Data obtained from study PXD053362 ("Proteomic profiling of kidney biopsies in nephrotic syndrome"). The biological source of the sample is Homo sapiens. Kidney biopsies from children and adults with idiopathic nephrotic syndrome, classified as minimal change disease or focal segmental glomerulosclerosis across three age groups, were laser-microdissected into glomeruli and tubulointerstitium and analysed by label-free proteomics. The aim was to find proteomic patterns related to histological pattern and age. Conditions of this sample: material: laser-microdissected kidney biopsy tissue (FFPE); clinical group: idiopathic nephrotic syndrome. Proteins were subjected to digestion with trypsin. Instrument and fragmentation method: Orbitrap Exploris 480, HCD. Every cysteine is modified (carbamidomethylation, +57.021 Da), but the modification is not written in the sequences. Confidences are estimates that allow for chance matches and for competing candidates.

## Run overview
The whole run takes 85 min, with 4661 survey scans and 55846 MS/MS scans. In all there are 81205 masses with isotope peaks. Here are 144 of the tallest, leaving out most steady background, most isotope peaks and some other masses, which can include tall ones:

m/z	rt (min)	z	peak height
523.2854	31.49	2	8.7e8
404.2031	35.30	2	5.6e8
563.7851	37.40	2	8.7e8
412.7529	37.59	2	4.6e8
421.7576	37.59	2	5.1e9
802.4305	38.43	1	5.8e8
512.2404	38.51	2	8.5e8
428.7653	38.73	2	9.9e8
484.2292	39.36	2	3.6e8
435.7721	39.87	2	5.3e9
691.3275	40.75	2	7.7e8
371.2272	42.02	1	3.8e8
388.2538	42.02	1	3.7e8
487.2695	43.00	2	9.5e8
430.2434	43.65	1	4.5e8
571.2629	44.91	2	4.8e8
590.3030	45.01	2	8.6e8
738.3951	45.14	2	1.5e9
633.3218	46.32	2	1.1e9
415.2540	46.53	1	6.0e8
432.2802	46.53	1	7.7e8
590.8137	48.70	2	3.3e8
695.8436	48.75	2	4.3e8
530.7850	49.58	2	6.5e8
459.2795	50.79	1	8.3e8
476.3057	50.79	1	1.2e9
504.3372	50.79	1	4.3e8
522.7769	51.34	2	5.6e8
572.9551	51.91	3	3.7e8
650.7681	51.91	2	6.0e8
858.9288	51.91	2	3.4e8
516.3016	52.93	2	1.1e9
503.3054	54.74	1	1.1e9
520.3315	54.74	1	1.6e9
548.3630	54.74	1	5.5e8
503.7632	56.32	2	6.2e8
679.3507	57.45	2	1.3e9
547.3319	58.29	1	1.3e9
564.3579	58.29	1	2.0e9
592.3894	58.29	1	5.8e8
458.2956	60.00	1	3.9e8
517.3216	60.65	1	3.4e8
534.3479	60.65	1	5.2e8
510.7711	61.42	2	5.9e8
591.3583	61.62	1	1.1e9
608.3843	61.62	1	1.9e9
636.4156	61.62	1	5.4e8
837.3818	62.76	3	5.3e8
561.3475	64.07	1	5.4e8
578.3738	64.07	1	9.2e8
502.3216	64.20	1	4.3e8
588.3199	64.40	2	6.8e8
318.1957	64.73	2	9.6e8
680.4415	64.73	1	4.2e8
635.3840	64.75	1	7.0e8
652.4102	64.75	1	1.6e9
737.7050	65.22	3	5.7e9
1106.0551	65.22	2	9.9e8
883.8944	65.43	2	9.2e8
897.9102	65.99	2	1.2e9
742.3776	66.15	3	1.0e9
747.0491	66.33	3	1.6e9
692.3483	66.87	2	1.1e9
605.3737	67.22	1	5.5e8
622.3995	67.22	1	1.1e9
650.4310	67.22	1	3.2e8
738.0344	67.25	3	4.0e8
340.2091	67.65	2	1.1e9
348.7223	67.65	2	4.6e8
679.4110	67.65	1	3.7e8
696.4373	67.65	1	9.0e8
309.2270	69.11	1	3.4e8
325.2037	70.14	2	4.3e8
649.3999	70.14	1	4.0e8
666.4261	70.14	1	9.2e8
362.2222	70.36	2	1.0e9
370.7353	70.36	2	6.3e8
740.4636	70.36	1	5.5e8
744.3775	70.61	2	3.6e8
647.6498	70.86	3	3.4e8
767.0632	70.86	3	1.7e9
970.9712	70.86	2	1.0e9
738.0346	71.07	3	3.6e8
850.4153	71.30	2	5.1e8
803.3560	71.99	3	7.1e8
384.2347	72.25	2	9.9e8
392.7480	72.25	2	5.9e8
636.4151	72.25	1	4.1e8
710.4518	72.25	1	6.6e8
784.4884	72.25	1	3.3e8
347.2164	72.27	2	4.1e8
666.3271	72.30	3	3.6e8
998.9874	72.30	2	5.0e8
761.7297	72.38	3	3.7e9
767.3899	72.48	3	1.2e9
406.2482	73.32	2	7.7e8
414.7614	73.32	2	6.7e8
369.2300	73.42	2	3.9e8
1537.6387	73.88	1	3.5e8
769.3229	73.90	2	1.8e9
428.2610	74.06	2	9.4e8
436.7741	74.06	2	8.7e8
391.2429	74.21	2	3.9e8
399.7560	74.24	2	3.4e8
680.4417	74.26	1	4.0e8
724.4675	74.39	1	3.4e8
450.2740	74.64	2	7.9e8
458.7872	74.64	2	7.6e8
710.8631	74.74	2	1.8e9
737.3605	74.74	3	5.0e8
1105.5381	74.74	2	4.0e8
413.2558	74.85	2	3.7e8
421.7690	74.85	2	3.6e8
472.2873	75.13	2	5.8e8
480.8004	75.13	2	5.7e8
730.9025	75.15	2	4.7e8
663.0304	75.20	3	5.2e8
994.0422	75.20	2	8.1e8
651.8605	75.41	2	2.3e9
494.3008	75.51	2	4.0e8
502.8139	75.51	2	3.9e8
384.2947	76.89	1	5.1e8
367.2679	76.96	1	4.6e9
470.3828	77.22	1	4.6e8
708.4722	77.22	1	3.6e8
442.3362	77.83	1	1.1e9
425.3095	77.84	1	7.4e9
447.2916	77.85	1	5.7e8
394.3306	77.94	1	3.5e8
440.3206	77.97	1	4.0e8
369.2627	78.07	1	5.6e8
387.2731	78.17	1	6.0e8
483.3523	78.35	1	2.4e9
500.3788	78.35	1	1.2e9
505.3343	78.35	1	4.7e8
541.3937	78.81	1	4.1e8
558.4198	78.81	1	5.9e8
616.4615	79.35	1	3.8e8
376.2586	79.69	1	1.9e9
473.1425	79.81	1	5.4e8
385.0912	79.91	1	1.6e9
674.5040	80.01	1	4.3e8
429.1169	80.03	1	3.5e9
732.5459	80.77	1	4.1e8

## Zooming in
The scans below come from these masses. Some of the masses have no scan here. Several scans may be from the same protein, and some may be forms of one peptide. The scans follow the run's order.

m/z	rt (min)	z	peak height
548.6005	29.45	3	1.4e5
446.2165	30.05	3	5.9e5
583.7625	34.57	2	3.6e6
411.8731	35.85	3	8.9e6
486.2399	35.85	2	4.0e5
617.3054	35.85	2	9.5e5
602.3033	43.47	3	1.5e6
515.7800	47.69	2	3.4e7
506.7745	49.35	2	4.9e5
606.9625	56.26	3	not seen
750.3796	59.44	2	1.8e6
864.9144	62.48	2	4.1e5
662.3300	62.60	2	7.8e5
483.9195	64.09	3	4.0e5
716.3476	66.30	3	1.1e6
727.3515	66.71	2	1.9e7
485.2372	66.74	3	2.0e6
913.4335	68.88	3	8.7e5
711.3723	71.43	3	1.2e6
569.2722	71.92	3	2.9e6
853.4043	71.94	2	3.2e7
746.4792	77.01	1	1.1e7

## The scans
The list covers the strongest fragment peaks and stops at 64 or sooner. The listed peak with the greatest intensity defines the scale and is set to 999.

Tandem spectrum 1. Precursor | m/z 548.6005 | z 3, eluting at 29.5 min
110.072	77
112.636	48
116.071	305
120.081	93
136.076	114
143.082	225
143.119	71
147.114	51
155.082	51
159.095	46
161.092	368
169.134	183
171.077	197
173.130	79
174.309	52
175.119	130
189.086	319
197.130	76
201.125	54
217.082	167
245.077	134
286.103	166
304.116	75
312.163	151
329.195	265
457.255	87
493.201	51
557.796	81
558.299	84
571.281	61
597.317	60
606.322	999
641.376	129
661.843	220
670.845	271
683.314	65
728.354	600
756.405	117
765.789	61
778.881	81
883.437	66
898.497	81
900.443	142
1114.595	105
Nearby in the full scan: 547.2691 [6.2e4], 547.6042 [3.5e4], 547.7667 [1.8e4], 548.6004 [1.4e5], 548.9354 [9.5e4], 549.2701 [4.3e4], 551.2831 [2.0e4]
Peptide candidates:
1. STDEPSEK[Methyl]DALQPGR [80%]
2. STDEPSE[Methyl]KDALQPGR [10%]
The site of the modification is ambiguous.
From: Fructose-1,6-bisphosphatase 1 (FBP1, P09467)
Peak labels, assuming the first:
110.072	77	?
112.636	48	?
116.071	305	?
120.081	93	?
136.076	114	?
143.082	225	?
143.119	71	?
147.114	51	?
155.082	51	int PG
159.095	46	?
161.092	368	a2
169.134	183	?
171.077	197	b2-H2O
173.130	79	?
174.309	52	?
175.119	130	y1
189.086	319	b2
197.130	76	?
201.125	54	?
217.082	167	int TD
245.077	134	int DE
286.103	166	b3-H2O
304.116	75	b3
312.163	151	y3-NH3
329.195	265	y3
457.255	87	y4
493.201	51	b9-H2O(2+)
557.796	81	y10(2+)
558.299	84	y10(2+) M+1
571.281	61	?
597.317	60	y11-H2O(2+)
606.322	999	y11(2+)
641.376	129	y6
661.843	220	y12-H2O(2+)
670.845	271	y12(2+)
683.314	65	?
728.354	600	y13(2+)
756.405	117	y7
765.789	61	?
778.881	81	y14(2+)
883.437	66	?
898.497	81	y8
900.443	142	?
1114.595	105	y10

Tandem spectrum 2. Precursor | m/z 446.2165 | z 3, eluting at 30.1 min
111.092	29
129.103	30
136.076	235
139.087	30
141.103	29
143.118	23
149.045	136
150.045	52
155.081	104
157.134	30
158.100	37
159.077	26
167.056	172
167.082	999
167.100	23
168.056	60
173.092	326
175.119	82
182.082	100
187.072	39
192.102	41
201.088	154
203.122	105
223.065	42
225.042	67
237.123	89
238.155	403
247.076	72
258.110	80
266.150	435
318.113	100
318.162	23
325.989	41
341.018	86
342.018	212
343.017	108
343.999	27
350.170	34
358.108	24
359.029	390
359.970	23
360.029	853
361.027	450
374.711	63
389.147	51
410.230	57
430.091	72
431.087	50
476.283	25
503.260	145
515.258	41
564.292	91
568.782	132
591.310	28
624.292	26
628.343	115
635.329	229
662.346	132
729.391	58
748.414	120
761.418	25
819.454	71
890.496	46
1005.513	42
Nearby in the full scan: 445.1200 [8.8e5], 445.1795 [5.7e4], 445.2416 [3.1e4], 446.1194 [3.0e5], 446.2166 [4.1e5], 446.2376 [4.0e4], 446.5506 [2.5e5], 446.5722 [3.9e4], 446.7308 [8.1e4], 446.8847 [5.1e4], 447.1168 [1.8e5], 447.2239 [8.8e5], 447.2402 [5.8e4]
Peptide candidates:
1. AEMDAAIASCK[Methyl]R [90%]
From: Methylmalonate-semialdehyde/malonate-semialdehyde dehydrogenase [acylating], mitochondrial (ALDH6A1, Q02252)
Peak labels:
111.092	29	?
129.103	30	?
136.076	235	?
139.087	30	?
141.103	29	?
143.118	23	?
149.045	136	?
150.045	52	?
155.081	104	?
157.134	30	?
158.100	37	?
159.077	26	?
167.056	172	?
167.082	999	?
167.100	23	?
168.056	60	?
173.092	326	a2
175.119	82	y1
182.082	100	?
187.072	39	?
192.102	41	?
201.088	154	b2
203.122	105	?
223.065	42	?
225.042	67	?
237.123	89	?
238.155	403	?
247.076	72	?
258.110	80	?
266.150	435	?
318.113	100	?
318.162	23	?
325.989	41	?
341.018	86	?
342.018	212	?
343.017	108	?
343.999	27	?
350.170	34	?
358.108	24	?
359.029	390	?
359.970	23	?
360.029	853	?
361.027	450	?
374.711	63	y6(2+)
389.147	51	?
410.230	57	y7(2+)
430.091	72	?
431.087	50	?
476.283	25	?
503.260	145	y9(2+)
515.258	41	?
564.292	91	y4
568.782	132	y10(2+)
591.310	28	?
624.292	26	y11-H2O(2+)
628.343	115	?
635.329	229	y5
662.346	132	?
729.391	58	?
748.414	120	y6
761.418	25	?
819.454	71	y7
890.496	46	y8
1005.513	42	y9

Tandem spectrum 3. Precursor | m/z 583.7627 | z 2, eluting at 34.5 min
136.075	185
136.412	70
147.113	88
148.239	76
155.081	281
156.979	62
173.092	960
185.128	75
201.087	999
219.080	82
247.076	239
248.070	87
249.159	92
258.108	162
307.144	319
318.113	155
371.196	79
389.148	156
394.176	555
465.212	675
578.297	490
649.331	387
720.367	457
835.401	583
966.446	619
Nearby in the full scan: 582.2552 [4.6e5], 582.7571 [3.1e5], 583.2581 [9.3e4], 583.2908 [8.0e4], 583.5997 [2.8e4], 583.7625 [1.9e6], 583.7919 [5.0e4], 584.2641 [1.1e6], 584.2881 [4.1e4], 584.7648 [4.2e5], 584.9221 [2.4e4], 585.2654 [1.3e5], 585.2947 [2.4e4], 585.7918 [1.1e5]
Relative to scan 2, this peptide measures about 170.12 Da lighter. Recurring here: that scan's b2. Shifted by that mass: scan 2's y4 to 394.176 (y3 here), y5 to 465.212 (y4 here), y6 to 578.297 (y5 here), y7 to 649.331 (y6 here), y8 to 720.367 (y7 here).
Peptide candidates:
1. AEMDAAIASCK [99%]
From: Methylmalonate-semialdehyde/malonate-semialdehyde dehydrogenase [acylating], mitochondrial (ALDH6A1, Q02252)
Peak labels:
136.075	185	?
136.412	70	?
147.113	88	y1
148.239	76	?
155.081	281	?
156.979	62	?
173.092	960	a2
185.128	75	int AI
201.087	999	b2
219.080	82	int MD-CO
247.076	239	int MD
248.070	87	int SC
249.159	92	?
258.108	162	int DAA
307.144	319	y2
318.113	155	int MDA
371.196	79	int DAAI
389.148	156	int MDAA
394.176	555	y3
465.212	675	y4
578.297	490	y5
649.331	387	y6
720.367	457	y7
835.401	583	y8
966.446	619	y9

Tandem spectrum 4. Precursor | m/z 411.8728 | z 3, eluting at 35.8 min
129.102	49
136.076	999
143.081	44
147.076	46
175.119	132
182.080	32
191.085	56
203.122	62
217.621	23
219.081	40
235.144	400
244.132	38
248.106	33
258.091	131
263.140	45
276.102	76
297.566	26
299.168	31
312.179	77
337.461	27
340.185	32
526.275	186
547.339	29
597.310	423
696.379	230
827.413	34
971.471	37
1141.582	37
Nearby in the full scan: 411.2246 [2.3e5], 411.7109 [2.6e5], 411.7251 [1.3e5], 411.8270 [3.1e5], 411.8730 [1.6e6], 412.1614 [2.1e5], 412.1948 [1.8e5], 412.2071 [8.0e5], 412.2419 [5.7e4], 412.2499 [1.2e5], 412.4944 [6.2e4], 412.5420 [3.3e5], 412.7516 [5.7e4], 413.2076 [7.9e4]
Peptide candidates:
1. YVGSMVADVHR [99%]
From: Fructose-1,6-bisphosphatase 1 (FBP1, P09467) (or a close relative)
Peak labels:
129.102	49	?
136.076	999	immonium Y
143.081	44	?
147.076	46	?
175.119	132	y1
182.080	32	?
191.085	56	int SM-CO
203.122	62	?
217.621	23	?
219.081	40	int SM
235.144	400	a2
244.132	38	int VGS
248.106	33	?
258.091	131	int GSM-H2O
263.140	45	b2
276.102	76	int GSM
297.566	26	?
299.168	31	?
312.179	77	y2
337.461	27	?
340.185	32	y6-NH3(2+)
526.275	186	y4
547.339	29	?
597.310	423	y5
696.379	230	y6
827.413	34	y7
971.471	37	y9
1141.582	37	?

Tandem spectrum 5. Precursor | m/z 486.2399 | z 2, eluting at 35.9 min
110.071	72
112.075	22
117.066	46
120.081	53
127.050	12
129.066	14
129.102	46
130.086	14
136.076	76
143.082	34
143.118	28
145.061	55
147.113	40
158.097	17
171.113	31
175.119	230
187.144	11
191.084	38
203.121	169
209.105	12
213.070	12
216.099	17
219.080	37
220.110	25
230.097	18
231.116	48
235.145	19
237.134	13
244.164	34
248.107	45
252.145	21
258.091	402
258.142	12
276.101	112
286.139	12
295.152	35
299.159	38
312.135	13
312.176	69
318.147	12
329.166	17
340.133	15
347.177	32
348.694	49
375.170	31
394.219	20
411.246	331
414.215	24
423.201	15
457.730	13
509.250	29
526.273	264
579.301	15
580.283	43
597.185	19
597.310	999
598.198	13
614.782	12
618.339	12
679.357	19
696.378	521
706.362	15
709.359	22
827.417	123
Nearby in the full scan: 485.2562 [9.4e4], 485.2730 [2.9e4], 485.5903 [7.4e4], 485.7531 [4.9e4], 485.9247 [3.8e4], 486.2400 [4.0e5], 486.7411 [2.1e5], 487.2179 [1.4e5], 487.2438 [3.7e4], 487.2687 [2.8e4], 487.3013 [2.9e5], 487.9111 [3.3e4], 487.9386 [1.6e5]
Relative to scan 4, the neutral mass is about 262.13 Da lighter. The two peak together, so the shorter may have broken off the longer in the ion source. The peaks in common include that scan's y1, y2, y4, y5, y6 and y7.
Peptide candidates:
1. GSMVADVHR [99%]
From: Fructose-1,6-bisphosphatase 1 (FBP1, P09467) (or a close relative)
Peak labels:
110.071	72	immonium H
112.075	22	?
117.066	46	a2
120.081	53	?
127.050	12	b2-H2O
129.066	14	?
129.102	46	?
130.086	14	?
136.076	76	?
143.082	34	?
143.118	28	int VA-CO
145.061	55	b2
147.113	40	?
158.097	17	?
171.113	31	int VA
175.119	230	y1
187.144	11	?
191.084	38	int SM-CO
203.121	169	int MV-CO
209.105	12	?
213.070	12	?
216.099	17	?
219.080	37	int SM
220.110	25	?
230.097	18	?
231.116	48	int MV
235.145	19	?
237.134	13	int VH
244.164	34	?
248.107	45	a3
252.145	21	?
258.091	402	b3-H2O
258.142	12	?
276.101	112	b3
286.139	12	int VAD
295.152	35	y2-NH3
299.159	38	y5(2+)
312.135	13	?
312.176	69	y2
318.147	12	int SMV
329.166	17	?
340.133	15	?
347.177	32	a4
348.694	49	y6(2+)
375.170	31	b4
394.219	20	y3-NH3
411.246	331	y3
414.215	24	y7(2+)
423.201	15	int ADVH
457.730	13	y8(2+)
509.250	29	y4-NH3
526.273	264	y4
579.301	15	y5-H2O
580.283	43	y5-NH3
597.185	19	?
597.310	999	y5
598.198	13	?
614.782	12	?
618.339	12	?
679.357	19	y6-NH3
696.378	521	y6
706.362	15	?
709.359	22	?
827.417	123	y7

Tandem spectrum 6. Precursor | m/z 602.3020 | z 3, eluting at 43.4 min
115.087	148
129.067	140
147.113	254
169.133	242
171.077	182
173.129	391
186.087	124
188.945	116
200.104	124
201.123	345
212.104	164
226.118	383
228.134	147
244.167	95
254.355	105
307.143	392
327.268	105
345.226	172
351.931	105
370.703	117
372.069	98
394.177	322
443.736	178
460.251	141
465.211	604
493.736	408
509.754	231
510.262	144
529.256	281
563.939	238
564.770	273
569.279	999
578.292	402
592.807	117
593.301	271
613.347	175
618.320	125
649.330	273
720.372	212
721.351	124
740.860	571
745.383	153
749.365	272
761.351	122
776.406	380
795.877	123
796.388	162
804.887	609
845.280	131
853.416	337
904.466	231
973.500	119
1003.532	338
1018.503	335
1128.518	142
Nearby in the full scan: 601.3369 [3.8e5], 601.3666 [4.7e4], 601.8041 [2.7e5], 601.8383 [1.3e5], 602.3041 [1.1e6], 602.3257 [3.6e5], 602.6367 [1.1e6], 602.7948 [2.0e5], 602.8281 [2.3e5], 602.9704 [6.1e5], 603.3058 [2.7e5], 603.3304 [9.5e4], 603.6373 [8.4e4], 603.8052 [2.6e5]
Peptide candidates:
1. VPQATK[Methyl]AEMDAAIASCK [45%]
2. VPQATKAE[Methyl]MDAAIASCK [20%]
3. VPQATKAEMD[Methyl]AAIASCK [15%]
4. something else [20%]
The site of the modification is ambiguous.
From: Methylmalonate-semialdehyde/malonate-semialdehyde dehydrogenase [acylating], mitochondrial (ALDH6A1, Q02252)
Peak labels, assuming the first:
115.087	148	?
129.067	140	?
147.113	254	y1
169.133	242	a2
171.077	182	?
173.129	391	?
186.087	124	?
188.945	116	?
200.104	124	?
201.123	345	?
212.104	164	?
226.118	383	?
228.134	147	?
244.167	95	?
254.355	105	?
307.143	392	y2
327.268	105	?
345.226	172	?
351.931	105	?
370.703	117	?
372.069	98	?
394.177	322	y3
443.736	178	?
460.251	141	?
465.211	604	y4
493.736	408	?
509.754	231	?
510.262	144	?
529.256	281	?
563.939	238	?
564.770	273	?
569.279	999	y16(3+)
578.292	402	y5
592.807	117	?
593.301	271	?
613.347	175	?
618.320	125	?
649.330	273	y6
720.372	212	y7
721.351	124	?
740.860	571	y14(2+)
745.383	153	?
749.365	272	?
761.351	122	?
776.406	380	?
795.877	123	y15-H2O(2+)
796.388	162	?
804.887	609	y15(2+)
845.280	131	?
853.416	337	y16(2+)
904.466	231	?
973.500	119	?
1003.532	338	?
1018.503	335	?
1128.518	142	?

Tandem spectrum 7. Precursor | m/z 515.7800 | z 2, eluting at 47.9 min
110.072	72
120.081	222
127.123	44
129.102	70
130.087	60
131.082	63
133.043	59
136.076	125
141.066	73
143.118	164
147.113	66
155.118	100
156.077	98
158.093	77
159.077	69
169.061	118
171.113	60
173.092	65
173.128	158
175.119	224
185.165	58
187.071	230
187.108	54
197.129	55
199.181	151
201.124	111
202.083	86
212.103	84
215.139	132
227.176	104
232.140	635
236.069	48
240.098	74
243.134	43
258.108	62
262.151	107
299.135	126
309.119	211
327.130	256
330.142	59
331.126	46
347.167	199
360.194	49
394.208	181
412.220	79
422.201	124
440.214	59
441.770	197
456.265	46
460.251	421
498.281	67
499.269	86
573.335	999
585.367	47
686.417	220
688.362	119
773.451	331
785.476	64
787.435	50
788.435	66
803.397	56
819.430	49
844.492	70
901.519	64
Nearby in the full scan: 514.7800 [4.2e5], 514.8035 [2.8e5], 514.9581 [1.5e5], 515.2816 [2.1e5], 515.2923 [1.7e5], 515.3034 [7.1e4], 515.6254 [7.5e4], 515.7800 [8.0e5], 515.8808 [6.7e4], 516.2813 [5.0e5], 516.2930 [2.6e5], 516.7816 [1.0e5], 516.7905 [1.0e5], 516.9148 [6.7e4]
Peptide candidates:
1. EGASILLDGR [99%]
From: Methylmalonate-semialdehyde/malonate-semialdehyde dehydrogenase [acylating], mitochondrial (ALDH6A1, Q02252)
Peak labels:
110.072	72	?
120.081	222	?
127.123	44	?
129.102	70	?
130.087	60	?
131.082	63	?
133.043	59	?
136.076	125	?
141.066	73	?
143.118	164	?
147.113	66	?
155.118	100	?
156.077	98	?
158.093	77	y1-NH3
159.077	69	a2
169.061	118	b2-H2O
171.113	60	?
173.092	65	?
173.128	158	int SI-CO
175.119	224	y1
185.165	58	?
187.071	230	b2
187.108	54	?
197.129	55	?
199.181	151	int IL-CO
201.124	111	int SI
202.083	86	?
212.103	84	?
215.139	132	?
227.176	104	int IL
232.140	635	y2
236.069	48	?
240.098	74	b3-H2O
243.134	43	?
258.108	62	b3
262.151	107	?
299.135	126	?
309.119	211	?
327.130	256	b4-H2O
330.142	59	y3-NH3
331.126	46	?
347.167	199	y3
360.194	49	?
394.208	181	?
412.220	79	?
422.201	124	?
440.214	59	b5-H2O
441.770	197	?
456.265	46	?
460.251	421	y4
498.281	67	?
499.269	86	?
573.335	999	y5
585.367	47	?
686.417	220	y6
688.362	119	?
773.451	331	y7
785.476	64	?
787.435	50	?
788.435	66	?
803.397	56	?
819.430	49	?
844.492	70	y8
901.519	64	?

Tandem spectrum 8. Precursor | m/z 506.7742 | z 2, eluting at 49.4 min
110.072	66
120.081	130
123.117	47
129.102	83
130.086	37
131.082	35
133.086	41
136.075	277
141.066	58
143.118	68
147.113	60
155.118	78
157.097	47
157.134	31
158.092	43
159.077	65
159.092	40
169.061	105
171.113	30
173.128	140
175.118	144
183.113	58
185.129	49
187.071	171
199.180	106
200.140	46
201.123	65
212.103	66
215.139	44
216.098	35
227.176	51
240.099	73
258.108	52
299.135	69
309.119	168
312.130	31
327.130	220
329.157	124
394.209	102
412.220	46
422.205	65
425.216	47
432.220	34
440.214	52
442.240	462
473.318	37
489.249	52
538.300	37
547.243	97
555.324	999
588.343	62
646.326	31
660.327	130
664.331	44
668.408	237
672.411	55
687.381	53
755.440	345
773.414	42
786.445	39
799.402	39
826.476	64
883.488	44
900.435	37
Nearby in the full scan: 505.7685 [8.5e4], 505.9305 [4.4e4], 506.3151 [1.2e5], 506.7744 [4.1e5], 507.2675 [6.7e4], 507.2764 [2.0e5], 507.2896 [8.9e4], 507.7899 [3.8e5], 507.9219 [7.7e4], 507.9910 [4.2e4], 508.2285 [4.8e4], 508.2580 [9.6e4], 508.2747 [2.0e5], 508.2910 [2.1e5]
Compared with scan 7, the neutral mass is about 18.01 Da lighter. Recurring here: that scan's b2, b3 and y1. Shifted by that mass: scan 7's y3 to 329.157, y4 to 442.240, y5 to 555.324, y6 to 668.408, y7 to 755.440.
Peptide candidates:
1. EGASILLD[Dehydrated]GR [85%]
2. something else [15%]
From: Methylmalonate-semialdehyde/malonate-semialdehyde dehydrogenase [acylating], mitochondrial (ALDH6A1, Q02252)
Peak labels:
110.072	66	?
120.081	130	?
123.117	47	?
129.102	83	?
130.086	37	?
131.082	35	?
133.086	41	?
136.075	277	?
141.066	58	?
143.118	68	?
147.113	60	?
155.118	78	?
157.097	47	?
157.134	31	?
158.092	43	y1-NH3
159.077	65	a2
159.092	40	?
169.061	105	b2-H2O
171.113	30	?
173.128	140	int SI-CO
175.118	144	y1
183.113	58	int SI-H2O
185.129	49	?
187.071	171	b2
199.180	106	int IL-CO
200.140	46	?
201.123	65	int SI
212.103	66	?
215.139	44	?
216.098	35	int GAS
227.176	51	int IL
240.099	73	b3-H2O
258.108	52	b3
299.135	69	?
309.119	168	?
312.130	31	y3-NH3
327.130	220	b4-H2O
329.157	124	y3
394.209	102	?
412.220	46	?
422.205	65	?
425.216	47	y4-NH3
432.220	34	?
440.214	52	b5-H2O
442.240	462	y4
473.318	37	?
489.249	52	?
538.300	37	y5-NH3
547.243	97	?
555.324	999	y5
588.343	62	?
646.326	31	?
660.327	130	?
664.331	44	?
668.408	237	y6
672.411	55	?
687.381	53	?
755.440	345	y7
773.414	42	?
786.445	39	?
799.402	39	?
826.476	64	y8
883.488	44	?
900.435	37	?

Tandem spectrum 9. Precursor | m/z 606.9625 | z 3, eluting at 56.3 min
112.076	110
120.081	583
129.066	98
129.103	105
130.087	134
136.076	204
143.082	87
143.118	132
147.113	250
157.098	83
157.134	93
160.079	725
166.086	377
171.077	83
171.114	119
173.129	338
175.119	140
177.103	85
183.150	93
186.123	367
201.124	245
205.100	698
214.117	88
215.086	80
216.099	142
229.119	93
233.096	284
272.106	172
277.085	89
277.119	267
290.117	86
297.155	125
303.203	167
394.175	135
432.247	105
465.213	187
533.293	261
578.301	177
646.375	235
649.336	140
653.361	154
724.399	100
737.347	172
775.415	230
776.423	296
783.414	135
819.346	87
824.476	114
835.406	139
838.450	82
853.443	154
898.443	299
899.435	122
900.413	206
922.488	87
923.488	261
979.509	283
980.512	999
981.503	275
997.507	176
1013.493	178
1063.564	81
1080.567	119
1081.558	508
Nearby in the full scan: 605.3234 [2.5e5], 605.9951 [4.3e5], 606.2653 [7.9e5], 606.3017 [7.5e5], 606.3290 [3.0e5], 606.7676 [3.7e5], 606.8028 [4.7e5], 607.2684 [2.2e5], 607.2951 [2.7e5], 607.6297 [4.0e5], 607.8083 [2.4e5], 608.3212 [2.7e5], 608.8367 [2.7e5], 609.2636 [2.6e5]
Peptide candidates:
1. [Formyl]-VPQATKAEMDAAIASCK [20%]
2. VPQATK[Formyl]AEMDAAIASCK [15%]
3. something else [65%]
The site of the modification is ambiguous.
From: Methylmalonate-semialdehyde/malonate-semialdehyde dehydrogenase [acylating], mitochondrial (ALDH6A1, Q02252), if the peptide is right
Peak labels, assuming the first:
112.076	110	?
120.081	583	?
129.066	98	?
129.103	105	y1-H2O
130.087	134	y1-NH3
136.076	204	?
143.082	87	?
143.118	132	?
147.113	250	y1
157.098	83	?
157.134	93	?
160.079	725	?
166.086	377	?
171.077	83	?
171.114	119	?
173.129	338	?
175.119	140	?
177.103	85	?
183.150	93	?
186.123	367	?
201.124	245	?
205.100	698	?
214.117	88	?
215.086	80	?
216.099	142	?
229.119	93	?
233.096	284	?
272.106	172	?
277.085	89	?
277.119	267	?
290.117	86	y2-NH3
297.155	125	?
303.203	167	?
394.175	135	y3
432.247	105	?
465.213	187	y4
533.293	261	?
578.301	177	y5
646.375	235	?
649.336	140	y6
653.361	154	b6
724.399	100	b7
737.347	172	?
775.415	230	?
776.423	296	?
783.414	135	?
819.346	87	?
824.476	114	?
835.406	139	y8
838.450	82	?
853.443	154	b8
898.443	299	?
899.435	122	?
900.413	206	?
922.488	87	?
923.488	261	?
979.509	283	?
980.512	999	?
981.503	275	?
997.507	176	?
1013.493	178	?
1063.564	81	?
1080.567	119	?
1081.558	508	?

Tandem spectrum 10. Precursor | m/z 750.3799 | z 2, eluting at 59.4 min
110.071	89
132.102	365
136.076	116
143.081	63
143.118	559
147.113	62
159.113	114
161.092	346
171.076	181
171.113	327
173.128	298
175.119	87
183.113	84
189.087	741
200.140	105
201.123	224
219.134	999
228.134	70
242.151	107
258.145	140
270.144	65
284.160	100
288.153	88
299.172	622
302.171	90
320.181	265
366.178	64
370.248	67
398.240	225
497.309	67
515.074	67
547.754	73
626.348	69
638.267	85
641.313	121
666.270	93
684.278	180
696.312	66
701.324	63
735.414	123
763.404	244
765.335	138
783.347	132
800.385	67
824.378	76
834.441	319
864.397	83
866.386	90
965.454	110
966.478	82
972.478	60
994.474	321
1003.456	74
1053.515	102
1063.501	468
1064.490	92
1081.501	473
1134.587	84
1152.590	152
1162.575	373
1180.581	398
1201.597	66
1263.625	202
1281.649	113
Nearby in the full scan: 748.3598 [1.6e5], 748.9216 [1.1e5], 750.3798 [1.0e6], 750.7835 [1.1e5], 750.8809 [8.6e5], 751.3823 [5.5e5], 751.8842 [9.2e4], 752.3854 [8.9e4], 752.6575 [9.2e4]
Peptide candidates:
1. GLQVVEHACSVTSL [99%]
From: Methylmalonate-semialdehyde/malonate-semialdehyde dehydrogenase [acylating], mitochondrial (ALDH6A1, Q02252)
Peak labels:
110.071	89	immonium H
132.102	365	y1
136.076	116	?
143.081	63	?
143.118	559	a2
147.113	62	?
159.113	114	?
161.092	346	int TS-CO
171.076	181	int TS-H2O
171.113	327	b2
173.128	298	?
175.119	87	?
183.113	84	?
189.087	741	int TS
200.140	105	int QV-CO
201.123	224	y2-H2O
219.134	999	y2
228.134	70	int QV
242.151	107	int LQ
258.145	140	?
270.144	65	int SVT-H2O
284.160	100	?
288.153	88	int SVT
299.172	622	b3
302.171	90	y3-H2O
320.181	265	y3
366.178	64	int VEH
370.248	67	a4
398.240	225	b4
497.309	67	b5
515.074	67	?
547.754	73	?
626.348	69	b6
638.267	85	?
641.313	121	b12(2+)
666.270	93	?
684.278	180	?
696.312	66	?
701.324	63	?
735.414	123	a7
763.404	244	b7
765.335	138	?
783.347	132	?
800.385	67	?
824.378	76	?
834.441	319	b8
864.397	83	?
866.386	90	?
965.454	110	?
966.478	82	a9
972.478	60	?
994.474	321	b9
1003.456	74	y9
1053.515	102	a10
1063.501	468	b10-H2O
1064.490	92	b10-NH3
1081.501	473	b10
1134.587	84	?
1152.590	152	?
1162.575	373	b11-H2O
1180.581	398	b11
1201.597	66	y11
1263.625	202	b12-H2O
1281.649	113	?

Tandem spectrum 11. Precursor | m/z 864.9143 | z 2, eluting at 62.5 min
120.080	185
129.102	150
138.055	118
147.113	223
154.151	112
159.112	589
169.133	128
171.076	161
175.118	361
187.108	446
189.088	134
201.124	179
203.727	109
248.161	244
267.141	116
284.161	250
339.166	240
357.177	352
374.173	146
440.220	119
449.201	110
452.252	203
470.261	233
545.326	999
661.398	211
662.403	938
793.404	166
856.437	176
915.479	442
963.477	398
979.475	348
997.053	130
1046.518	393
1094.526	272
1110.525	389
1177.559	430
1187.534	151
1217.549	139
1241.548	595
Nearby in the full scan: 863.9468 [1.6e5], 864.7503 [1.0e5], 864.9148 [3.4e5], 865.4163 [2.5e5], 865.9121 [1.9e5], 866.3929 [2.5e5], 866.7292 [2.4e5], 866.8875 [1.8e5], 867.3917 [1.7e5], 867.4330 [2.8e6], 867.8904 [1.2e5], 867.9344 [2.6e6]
Peptide candidates:
1. SVTSLMMGETM[Oxidation]PSITK [80%]
2. SVTSLMM[Oxidation]GETMPSITK [10%]
3. SVTSLM[Oxidation]MGETMPSITK [5%]
The site of the modification is ambiguous.
From: Methylmalonate-semialdehyde/malonate-semialdehyde dehydrogenase [acylating], mitochondrial (ALDH6A1, Q02252)
Peak labels, assuming the first:
120.080	185	?
129.102	150	y1-H2O
138.055	118	?
147.113	223	y1
154.151	112	?
159.112	589	a2
169.133	128	?
171.076	161	int TS-H2O
175.118	361	?
187.108	446	b2
189.088	134	int TS
201.124	179	int VT
203.727	109	?
248.161	244	y2
267.141	116	?
284.161	250	?
339.166	240	?
357.177	352	b4-H2O
374.173	146	?
440.220	119	?
449.201	110	?
452.252	203	?
470.261	233	b5-H2O
545.326	999	y5
661.398	211	?
662.403	938	?
793.404	166	y7
856.437	176	?
915.479	442	y9-CH4SO
963.477	398	?
979.475	348	y9
997.053	130	?
1046.518	393	y10-CH4SO
1094.526	272	?
1110.525	389	y10
1177.559	430	y11-CH4SO
1187.534	151	?
1217.549	139	b12-CH4SO
1241.548	595	y11

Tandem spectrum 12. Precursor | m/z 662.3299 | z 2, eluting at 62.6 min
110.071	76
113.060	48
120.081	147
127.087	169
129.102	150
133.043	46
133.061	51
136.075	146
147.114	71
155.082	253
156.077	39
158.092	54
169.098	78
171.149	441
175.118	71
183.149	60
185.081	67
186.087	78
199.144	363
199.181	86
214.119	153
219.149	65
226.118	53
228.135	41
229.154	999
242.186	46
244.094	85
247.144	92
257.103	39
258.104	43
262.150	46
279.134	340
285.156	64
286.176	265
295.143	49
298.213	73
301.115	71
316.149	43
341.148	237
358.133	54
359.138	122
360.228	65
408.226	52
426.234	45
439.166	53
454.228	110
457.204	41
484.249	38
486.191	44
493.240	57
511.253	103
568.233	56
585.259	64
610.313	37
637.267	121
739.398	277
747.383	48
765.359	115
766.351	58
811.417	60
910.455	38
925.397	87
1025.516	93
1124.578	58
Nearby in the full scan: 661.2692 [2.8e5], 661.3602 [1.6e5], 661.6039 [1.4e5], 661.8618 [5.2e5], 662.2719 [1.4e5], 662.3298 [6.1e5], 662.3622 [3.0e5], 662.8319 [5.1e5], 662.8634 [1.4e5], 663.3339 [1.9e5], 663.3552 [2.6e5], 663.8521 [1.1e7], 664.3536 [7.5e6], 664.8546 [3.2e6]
Peptide candidates:
1. VNAGDQPGADLGPL [99%]
From: Methylmalonate-semialdehyde/malonate-semialdehyde dehydrogenase [acylating], mitochondrial (ALDH6A1, Q02252)
Peak labels:
110.071	76	?
113.060	48	?
120.081	147	?
127.087	169	?
129.102	150	?
133.043	46	?
133.061	51	?
136.075	146	?
147.114	71	?
155.082	253	?
156.077	39	?
158.092	54	?
169.098	78	?
171.149	441	?
175.118	71	?
183.149	60	?
185.081	67	?
186.087	78	?
199.144	363	?
199.181	86	?
214.119	153	b2
219.149	65	?
226.118	53	int PGA
228.135	41	?
229.154	999	y2
242.186	46	?
244.094	85	int AGD
247.144	92	?
257.103	39	?
258.104	43	?
262.150	46	?
279.134	340	?
285.156	64	b3
286.176	265	y3
295.143	49	?
298.213	73	?
301.115	71	int GDQ
316.149	43	?
341.148	237	int DQP
358.133	54	int NAGD
359.138	122	?
360.228	65	?
408.226	52	?
426.234	45	?
439.166	53	?
454.228	110	int PGADL
457.204	41	b5
484.249	38	?
486.191	44	?
493.240	57	?
511.253	103	int PGADLG
568.233	56	b6-NH3
585.259	64	b6
610.313	37	?
637.267	121	?
739.398	277	y8
747.383	48	?
765.359	115	?
766.351	58	?
811.417	60	?
910.455	38	?
925.397	87	b10
1025.516	93	?
1124.578	58	?

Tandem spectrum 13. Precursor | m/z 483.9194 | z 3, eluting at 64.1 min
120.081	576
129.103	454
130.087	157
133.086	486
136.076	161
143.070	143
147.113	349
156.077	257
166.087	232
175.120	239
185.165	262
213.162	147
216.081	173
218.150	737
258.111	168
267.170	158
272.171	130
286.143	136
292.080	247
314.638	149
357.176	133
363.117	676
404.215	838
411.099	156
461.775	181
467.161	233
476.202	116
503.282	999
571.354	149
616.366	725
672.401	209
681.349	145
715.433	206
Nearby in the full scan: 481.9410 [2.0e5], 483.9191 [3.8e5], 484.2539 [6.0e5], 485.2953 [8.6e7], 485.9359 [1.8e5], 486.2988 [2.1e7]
Peptide candidates:
1. CMALSTAVLVGEAK [99%]
From: Methylmalonate-semialdehyde/malonate-semialdehyde dehydrogenase [acylating], mitochondrial (ALDH6A1, Q02252)
Peak labels:
120.081	576	?
129.103	454	y1-H2O
130.087	157	y1-NH3
133.086	486	?
136.076	161	?
143.070	143	?
147.113	349	y1
156.077	257	?
166.087	232	?
175.120	239	?
185.165	262	int VL-CO
213.162	147	int VL
216.081	173	?
218.150	737	y2
258.111	168	int GEA
267.170	158	?
272.171	130	?
286.143	136	int VGE
292.080	247	b2
314.638	149	?
357.176	133	int VGEA
363.117	676	b3
404.215	838	y4
411.099	156	?
461.775	181	?
467.161	233	?
476.202	116	b4
503.282	999	y5
571.354	149	?
616.366	725	y6
672.401	209	?
681.349	145	?
715.433	206	y7

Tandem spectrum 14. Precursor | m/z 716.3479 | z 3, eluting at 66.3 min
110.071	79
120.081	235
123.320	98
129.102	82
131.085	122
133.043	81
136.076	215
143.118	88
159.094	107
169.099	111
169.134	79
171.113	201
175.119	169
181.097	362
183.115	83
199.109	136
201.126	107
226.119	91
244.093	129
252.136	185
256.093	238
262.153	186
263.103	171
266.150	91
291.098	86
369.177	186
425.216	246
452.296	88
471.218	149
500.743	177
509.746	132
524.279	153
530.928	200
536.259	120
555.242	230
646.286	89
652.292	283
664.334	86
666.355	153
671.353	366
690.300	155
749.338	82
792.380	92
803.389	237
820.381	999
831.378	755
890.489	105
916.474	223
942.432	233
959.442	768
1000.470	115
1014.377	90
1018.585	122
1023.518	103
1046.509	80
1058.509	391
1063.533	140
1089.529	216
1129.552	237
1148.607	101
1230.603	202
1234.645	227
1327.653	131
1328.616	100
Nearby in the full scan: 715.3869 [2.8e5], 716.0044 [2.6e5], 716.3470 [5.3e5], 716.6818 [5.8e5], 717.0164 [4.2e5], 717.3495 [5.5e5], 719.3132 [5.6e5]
Peptide candidates:
1. APGAEEPPAPTAVQCFVYSR [99%]
From: Gamma-glutamylaminecyclotransferase (GGACT, Q9BVM4)
Peak labels:
110.071	79	?
120.081	235	immonium F
123.320	98	?
129.102	82	?
131.085	122	?
133.043	81	immonium C(cam)
136.076	215	immonium Y
143.118	88	int AV-CO
159.094	107	?
169.099	111	b2
169.134	79	?
171.113	201	int AV
175.119	169	y1
181.097	362	int PT-H2O
183.115	83	?
199.109	136	int PT
201.126	107	?
226.119	91	b3
244.093	129	?
252.136	185	?
256.093	238	?
262.153	186	y2
263.103	171	?
266.150	91	int PPA
291.098	86	?
369.177	186	?
425.216	246	y3
452.296	88	?
471.218	149	y7-H2O(2+)
500.743	177	?
509.746	132	?
524.279	153	y4
530.928	200	?
536.259	120	?
555.242	230	b6
646.286	89	?
652.292	283	b7
664.334	86	y11(2+)
666.355	153	?
671.353	366	y5
690.300	155	?
749.338	82	b8
792.380	92	?
803.389	237	?
820.381	999	b9
831.378	755	y6
890.489	105	?
916.474	223	?
942.432	233	y7-NH3
959.442	768	y7
1000.470	115	b11-H2O
1014.377	90	?
1018.585	122	?
1023.518	103	?
1046.509	80	?
1058.509	391	y8
1063.533	140	?
1089.529	216	b12
1129.552	237	y9
1148.607	101	?
1230.603	202	y10
1234.645	227	?
1327.653	131	y11
1328.616	100	?

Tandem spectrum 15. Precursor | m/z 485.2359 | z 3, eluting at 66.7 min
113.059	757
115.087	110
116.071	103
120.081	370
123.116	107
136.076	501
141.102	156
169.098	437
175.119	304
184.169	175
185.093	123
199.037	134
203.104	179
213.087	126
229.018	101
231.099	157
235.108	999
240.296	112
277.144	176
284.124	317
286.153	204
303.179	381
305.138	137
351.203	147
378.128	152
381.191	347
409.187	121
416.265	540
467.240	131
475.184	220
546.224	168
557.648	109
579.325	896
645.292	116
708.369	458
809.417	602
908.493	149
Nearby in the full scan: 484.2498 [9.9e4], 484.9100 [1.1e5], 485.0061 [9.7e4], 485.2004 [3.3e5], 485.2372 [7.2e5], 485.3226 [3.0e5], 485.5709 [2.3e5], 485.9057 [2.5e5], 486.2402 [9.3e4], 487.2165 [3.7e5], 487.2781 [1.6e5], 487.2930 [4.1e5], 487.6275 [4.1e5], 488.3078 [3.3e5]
Peptide candidates:
1. DFDPAVTEYIQR [99%]
From: Fructose-1,6-bisphosphatase 1 (FBP1, P09467)
Peak labels:
113.059	757	?
115.087	110	?
116.071	103	?
120.081	370	immonium F
123.116	107	?
136.076	501	immonium Y
141.102	156	int PA-CO
169.098	437	int PA
175.119	304	y1
184.169	175	?
185.093	123	int DP-CO
199.037	134	?
203.104	179	int TE-CO
213.087	126	int DP
229.018	101	?
231.099	157	int TE
235.108	999	a2
240.296	112	?
277.144	176	?
284.124	317	int DPA
286.153	204	y2-NH3
303.179	381	y2
305.138	137	?
351.203	147	?
378.128	152	b3
381.191	347	?
409.187	121	?
416.265	540	y3
467.240	131	?
475.184	220	b4
546.224	168	b5
557.648	109	?
579.325	896	y4
645.292	116	b6
708.369	458	y5
809.417	602	y6
908.493	149	y7

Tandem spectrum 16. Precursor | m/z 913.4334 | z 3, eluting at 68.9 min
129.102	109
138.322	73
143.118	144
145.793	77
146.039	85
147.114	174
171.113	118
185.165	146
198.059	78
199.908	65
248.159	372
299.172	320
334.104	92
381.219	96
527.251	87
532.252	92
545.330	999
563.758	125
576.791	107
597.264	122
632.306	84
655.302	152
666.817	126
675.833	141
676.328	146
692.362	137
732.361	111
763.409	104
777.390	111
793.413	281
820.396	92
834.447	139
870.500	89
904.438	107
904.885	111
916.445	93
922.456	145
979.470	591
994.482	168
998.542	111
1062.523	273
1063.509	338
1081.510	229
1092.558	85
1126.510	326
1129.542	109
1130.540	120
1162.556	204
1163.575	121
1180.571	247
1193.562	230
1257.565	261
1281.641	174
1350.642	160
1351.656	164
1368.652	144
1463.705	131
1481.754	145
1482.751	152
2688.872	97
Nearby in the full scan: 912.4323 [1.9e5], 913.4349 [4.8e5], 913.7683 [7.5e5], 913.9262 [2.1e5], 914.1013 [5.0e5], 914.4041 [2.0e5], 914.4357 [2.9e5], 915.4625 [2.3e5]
Compared with scan 10, the neutral mass is about 1238.53 Da heavier. Recurring here: that scan's b2, b3, b7, b8, b9, b10 and b11.
Peptide candidates:
1. GLQVVEHACSVTSLMM[Oxidation]GETM[Oxidation]PSITK [98%]
From: Methylmalonate-semialdehyde/malonate-semialdehyde dehydrogenase [acylating], mitochondrial (ALDH6A1, Q02252)
Peak labels:
129.102	109	y1-H2O
138.322	73	?
143.118	144	a2
145.793	77	?
146.039	85	?
147.114	174	y1
171.113	118	b2
185.165	146	?
198.059	78	?
199.908	65	?
248.159	372	y2
299.172	320	b3
334.104	92	int M[Oxidation]GE
381.219	96	b4-NH3
527.251	87	?
532.252	92	b10-H2O(2+)
545.330	999	y5
563.758	125	y10(2+)
576.791	107	?
597.264	122	?
632.306	84	b12-H2O(2+)
655.302	152	?
666.817	126	?
675.833	141	b13-H2O(2+)
676.328	146	b13-NH3(2+)
692.362	137	y6
732.361	111	b14-H2O(2+)
763.409	104	b7
777.390	111	?
793.413	281	y7
820.396	92	y15-H2O(2+)
834.447	139	b8
870.500	89	?
904.438	107	y8-H2O
904.885	111	?
916.445	93	?
922.456	145	y8
979.470	591	y9
994.482	168	b9
998.542	111	?
1062.523	273	?
1063.509	338	b10-H2O
1081.510	229	b10
1092.558	85	?
1126.510	326	y10
1129.542	109	?
1130.540	120	?
1162.556	204	b11-H2O
1163.575	121	?
1180.571	247	b11
1193.562	230	y11-CH4SO
1257.565	261	y11
1281.641	174	b12
1350.642	160	b13-H2O
1351.656	164	b13-NH3
1368.652	144	b13
1463.705	131	b14-H2O
1481.754	145	b14
1482.751	152	b14 M+1
2688.872	97	?

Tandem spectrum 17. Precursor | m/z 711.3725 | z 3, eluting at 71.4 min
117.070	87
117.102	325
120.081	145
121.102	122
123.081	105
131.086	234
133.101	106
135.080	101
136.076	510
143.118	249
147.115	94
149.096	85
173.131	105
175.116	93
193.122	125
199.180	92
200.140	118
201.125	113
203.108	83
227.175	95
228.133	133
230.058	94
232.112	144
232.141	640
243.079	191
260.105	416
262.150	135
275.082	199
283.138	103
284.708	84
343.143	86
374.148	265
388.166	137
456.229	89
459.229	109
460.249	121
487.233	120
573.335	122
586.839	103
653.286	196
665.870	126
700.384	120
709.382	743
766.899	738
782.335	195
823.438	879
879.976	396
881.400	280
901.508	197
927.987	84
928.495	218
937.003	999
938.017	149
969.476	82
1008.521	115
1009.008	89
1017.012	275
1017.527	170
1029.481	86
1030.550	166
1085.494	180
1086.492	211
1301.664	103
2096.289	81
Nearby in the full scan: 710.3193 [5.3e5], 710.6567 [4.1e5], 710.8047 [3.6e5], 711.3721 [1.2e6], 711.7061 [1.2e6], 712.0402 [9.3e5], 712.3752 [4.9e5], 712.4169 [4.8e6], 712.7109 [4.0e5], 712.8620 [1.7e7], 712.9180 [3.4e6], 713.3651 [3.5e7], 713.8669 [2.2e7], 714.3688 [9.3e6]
Compared with scan 7, the neutral mass is about 1101.55 Da heavier. Shared peaks include that scan's y1, y2, y4 and y5.
Peptide candidates:
1. VCNLIDSGTK[Methyl]EGASILLDGR [90%]
From: Methylmalonate-semialdehyde/malonate-semialdehyde dehydrogenase [acylating], mitochondrial (ALDH6A1, Q02252)
Peak labels:
117.070	87	?
117.102	325	?
120.081	145	?
121.102	122	?
123.081	105	?
131.086	234	?
133.101	106	?
135.080	101	?
136.076	510	?
143.118	249	?
147.115	94	?
149.096	85	?
173.131	105	?
175.116	93	y1
193.122	125	?
199.180	92	int LI-CO
200.140	118	int NL-CO
201.125	113	int SI
203.108	83	?
227.175	95	int LI
228.133	133	int NL
230.058	94	?
232.112	144	a2
232.141	640	y2
243.079	191	?
260.105	416	b2
262.150	135	?
275.082	199	int CN
283.138	103	?
284.708	84	?
343.143	86	?
374.148	265	b3
388.166	137	int CNL
456.229	89	?
459.229	109	?
460.249	121	y4
487.233	120	b4
573.335	122	y5
586.839	103	y11(2+)
653.286	196	?
665.870	126	y13(2+)
700.384	120	y14-H2O(2+)
709.382	743	y14(2+)
766.899	738	y15(2+)
782.335	195	?
823.438	879	y16(2+)
879.976	396	y17(2+)
881.400	280	?
901.508	197	y9
927.987	84	y18-H2O(2+)
928.495	218	y18-NH3(2+)
937.003	999	y18(2+)
938.017	149	?
969.476	82	?
1008.521	115	?
1009.008	89	?
1017.012	275	y19(2+)
1017.527	170	?
1029.481	86	?
1030.550	166	y10
1085.494	180	?
1086.492	211	?
1301.664	103	?
2096.289	81	?

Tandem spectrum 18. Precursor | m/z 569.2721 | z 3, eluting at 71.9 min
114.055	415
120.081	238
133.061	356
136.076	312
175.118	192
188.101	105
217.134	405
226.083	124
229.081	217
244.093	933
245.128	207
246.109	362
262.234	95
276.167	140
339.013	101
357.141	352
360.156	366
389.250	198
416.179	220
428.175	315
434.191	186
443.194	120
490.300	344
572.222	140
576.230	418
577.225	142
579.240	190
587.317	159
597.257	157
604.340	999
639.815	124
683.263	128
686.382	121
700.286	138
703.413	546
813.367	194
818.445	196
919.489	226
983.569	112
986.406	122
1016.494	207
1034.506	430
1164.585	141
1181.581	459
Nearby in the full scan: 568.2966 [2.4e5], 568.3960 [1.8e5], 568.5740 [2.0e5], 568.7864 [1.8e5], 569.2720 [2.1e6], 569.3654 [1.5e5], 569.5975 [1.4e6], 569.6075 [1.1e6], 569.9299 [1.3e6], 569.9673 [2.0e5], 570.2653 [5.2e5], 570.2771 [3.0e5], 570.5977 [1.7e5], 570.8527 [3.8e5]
Peptide candidates:
1. [Acetyl]-ADQAPFDTDVNTLTR [99%]
From: Fructose-1,6-bisphosphatase 1 (FBP1, P09467)
Peak labels:
114.055	415	b1
120.081	238	immonium F
133.061	356	?
136.076	312	?
175.118	192	y1
188.101	105	?
217.134	405	int PF-CO
226.083	124	?
229.081	217	b2
244.093	933	int DQ
245.128	207	int PF
246.109	362	?
262.234	95	?
276.167	140	y2
339.013	101	?
357.141	352	b3
360.156	366	int PFD
389.250	198	y3
416.179	220	?
428.175	315	b4
434.191	186	?
443.194	120	?
490.300	344	y4
572.222	140	?
576.230	418	int PFDTD
577.225	142	?
579.240	190	?
587.317	159	y5-NH3
597.257	157	?
604.340	999	y5
639.815	124	y11(2+)
683.263	128	?
686.382	121	y6-NH3
700.286	138	?
703.413	546	y6
813.367	194	?
818.445	196	y7
919.489	226	y8
983.569	112	?
986.406	122	?
1016.494	207	y9-H2O
1034.506	430	y9
1164.585	141	?
1181.581	459	y10

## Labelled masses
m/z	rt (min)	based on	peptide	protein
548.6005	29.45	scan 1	STDEPSEK[Methyl]DALQPGR (site uncertain)	FBP1
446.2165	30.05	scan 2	AEMDAAIASCK[Methyl]R	ALDH6A1
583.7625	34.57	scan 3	AEMDAAIASCK	ALDH6A1
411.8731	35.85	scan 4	YVGSMVADVHR	FBP1 (or a close relative)
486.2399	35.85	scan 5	GSMVADVHR	FBP1 (or a close relative)
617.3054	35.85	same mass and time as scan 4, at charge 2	YVGSMVADVHR	FBP1 (or a close relative)
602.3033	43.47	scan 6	VPQATK[Methyl]AEMDAAIASCK (site uncertain)	ALDH6A1
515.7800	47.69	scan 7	EGASILLDGR	ALDH6A1
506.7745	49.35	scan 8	EGASILLD[Dehydrated]GR	ALDH6A1
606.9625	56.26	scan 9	[Formyl]-VPQATKAEMDAAIASCK (only a guess)	ALDH6A1, if the peptide is right
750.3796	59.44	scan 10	GLQVVEHACSVTSL	ALDH6A1
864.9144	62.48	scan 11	SVTSLMMGETM[Oxidation]PSITK (site uncertain)	ALDH6A1
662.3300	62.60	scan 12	VNAGDQPGADLGPL	ALDH6A1
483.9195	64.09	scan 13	CMALSTAVLVGEAK	ALDH6A1
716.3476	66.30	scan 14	APGAEEPPAPTAVQCFVYSR	GGACT
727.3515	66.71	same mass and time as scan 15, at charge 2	DFDPAVTEYIQR	FBP1
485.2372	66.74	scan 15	DFDPAVTEYIQR	FBP1
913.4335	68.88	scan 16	GLQVVEHACSVTSLMM[Oxidation]GETM[Oxidation]PSITK	ALDH6A1
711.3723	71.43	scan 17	VCNLIDSGTK[Methyl]EGASILLDGR	ALDH6A1
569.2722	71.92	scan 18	[Acetyl]-ADQAPFDTDVNTLTR	FBP1
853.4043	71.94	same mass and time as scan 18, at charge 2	[Acetyl]-ADQAPFDTDVNTLTR	FBP1
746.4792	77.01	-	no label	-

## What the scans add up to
- Scans 1, 4, 5, 15 and 18: 5 peptides of Fructose-1,6-bisphosphatase 1 (FBP1, P09467). These scans cover residues 2-16, 144-158, 219-230 and 245-255 of its 338 residues. 2 of the peptides could also come from a close relative.
- Scans 2, 3, 6, 7, 8, 10, 11, 12, 13, 16 and 17: 10 peptides of Methylmalonate-semialdehyde/malonate-semialdehyde dehydrogenase [acylating], mitochondrial (ALDH6A1, Q02252). These scans cover residues 71-88, 141-165, 317-330, 345-358 and 367-386 of its 535 residues. Scan 9 may belong here too.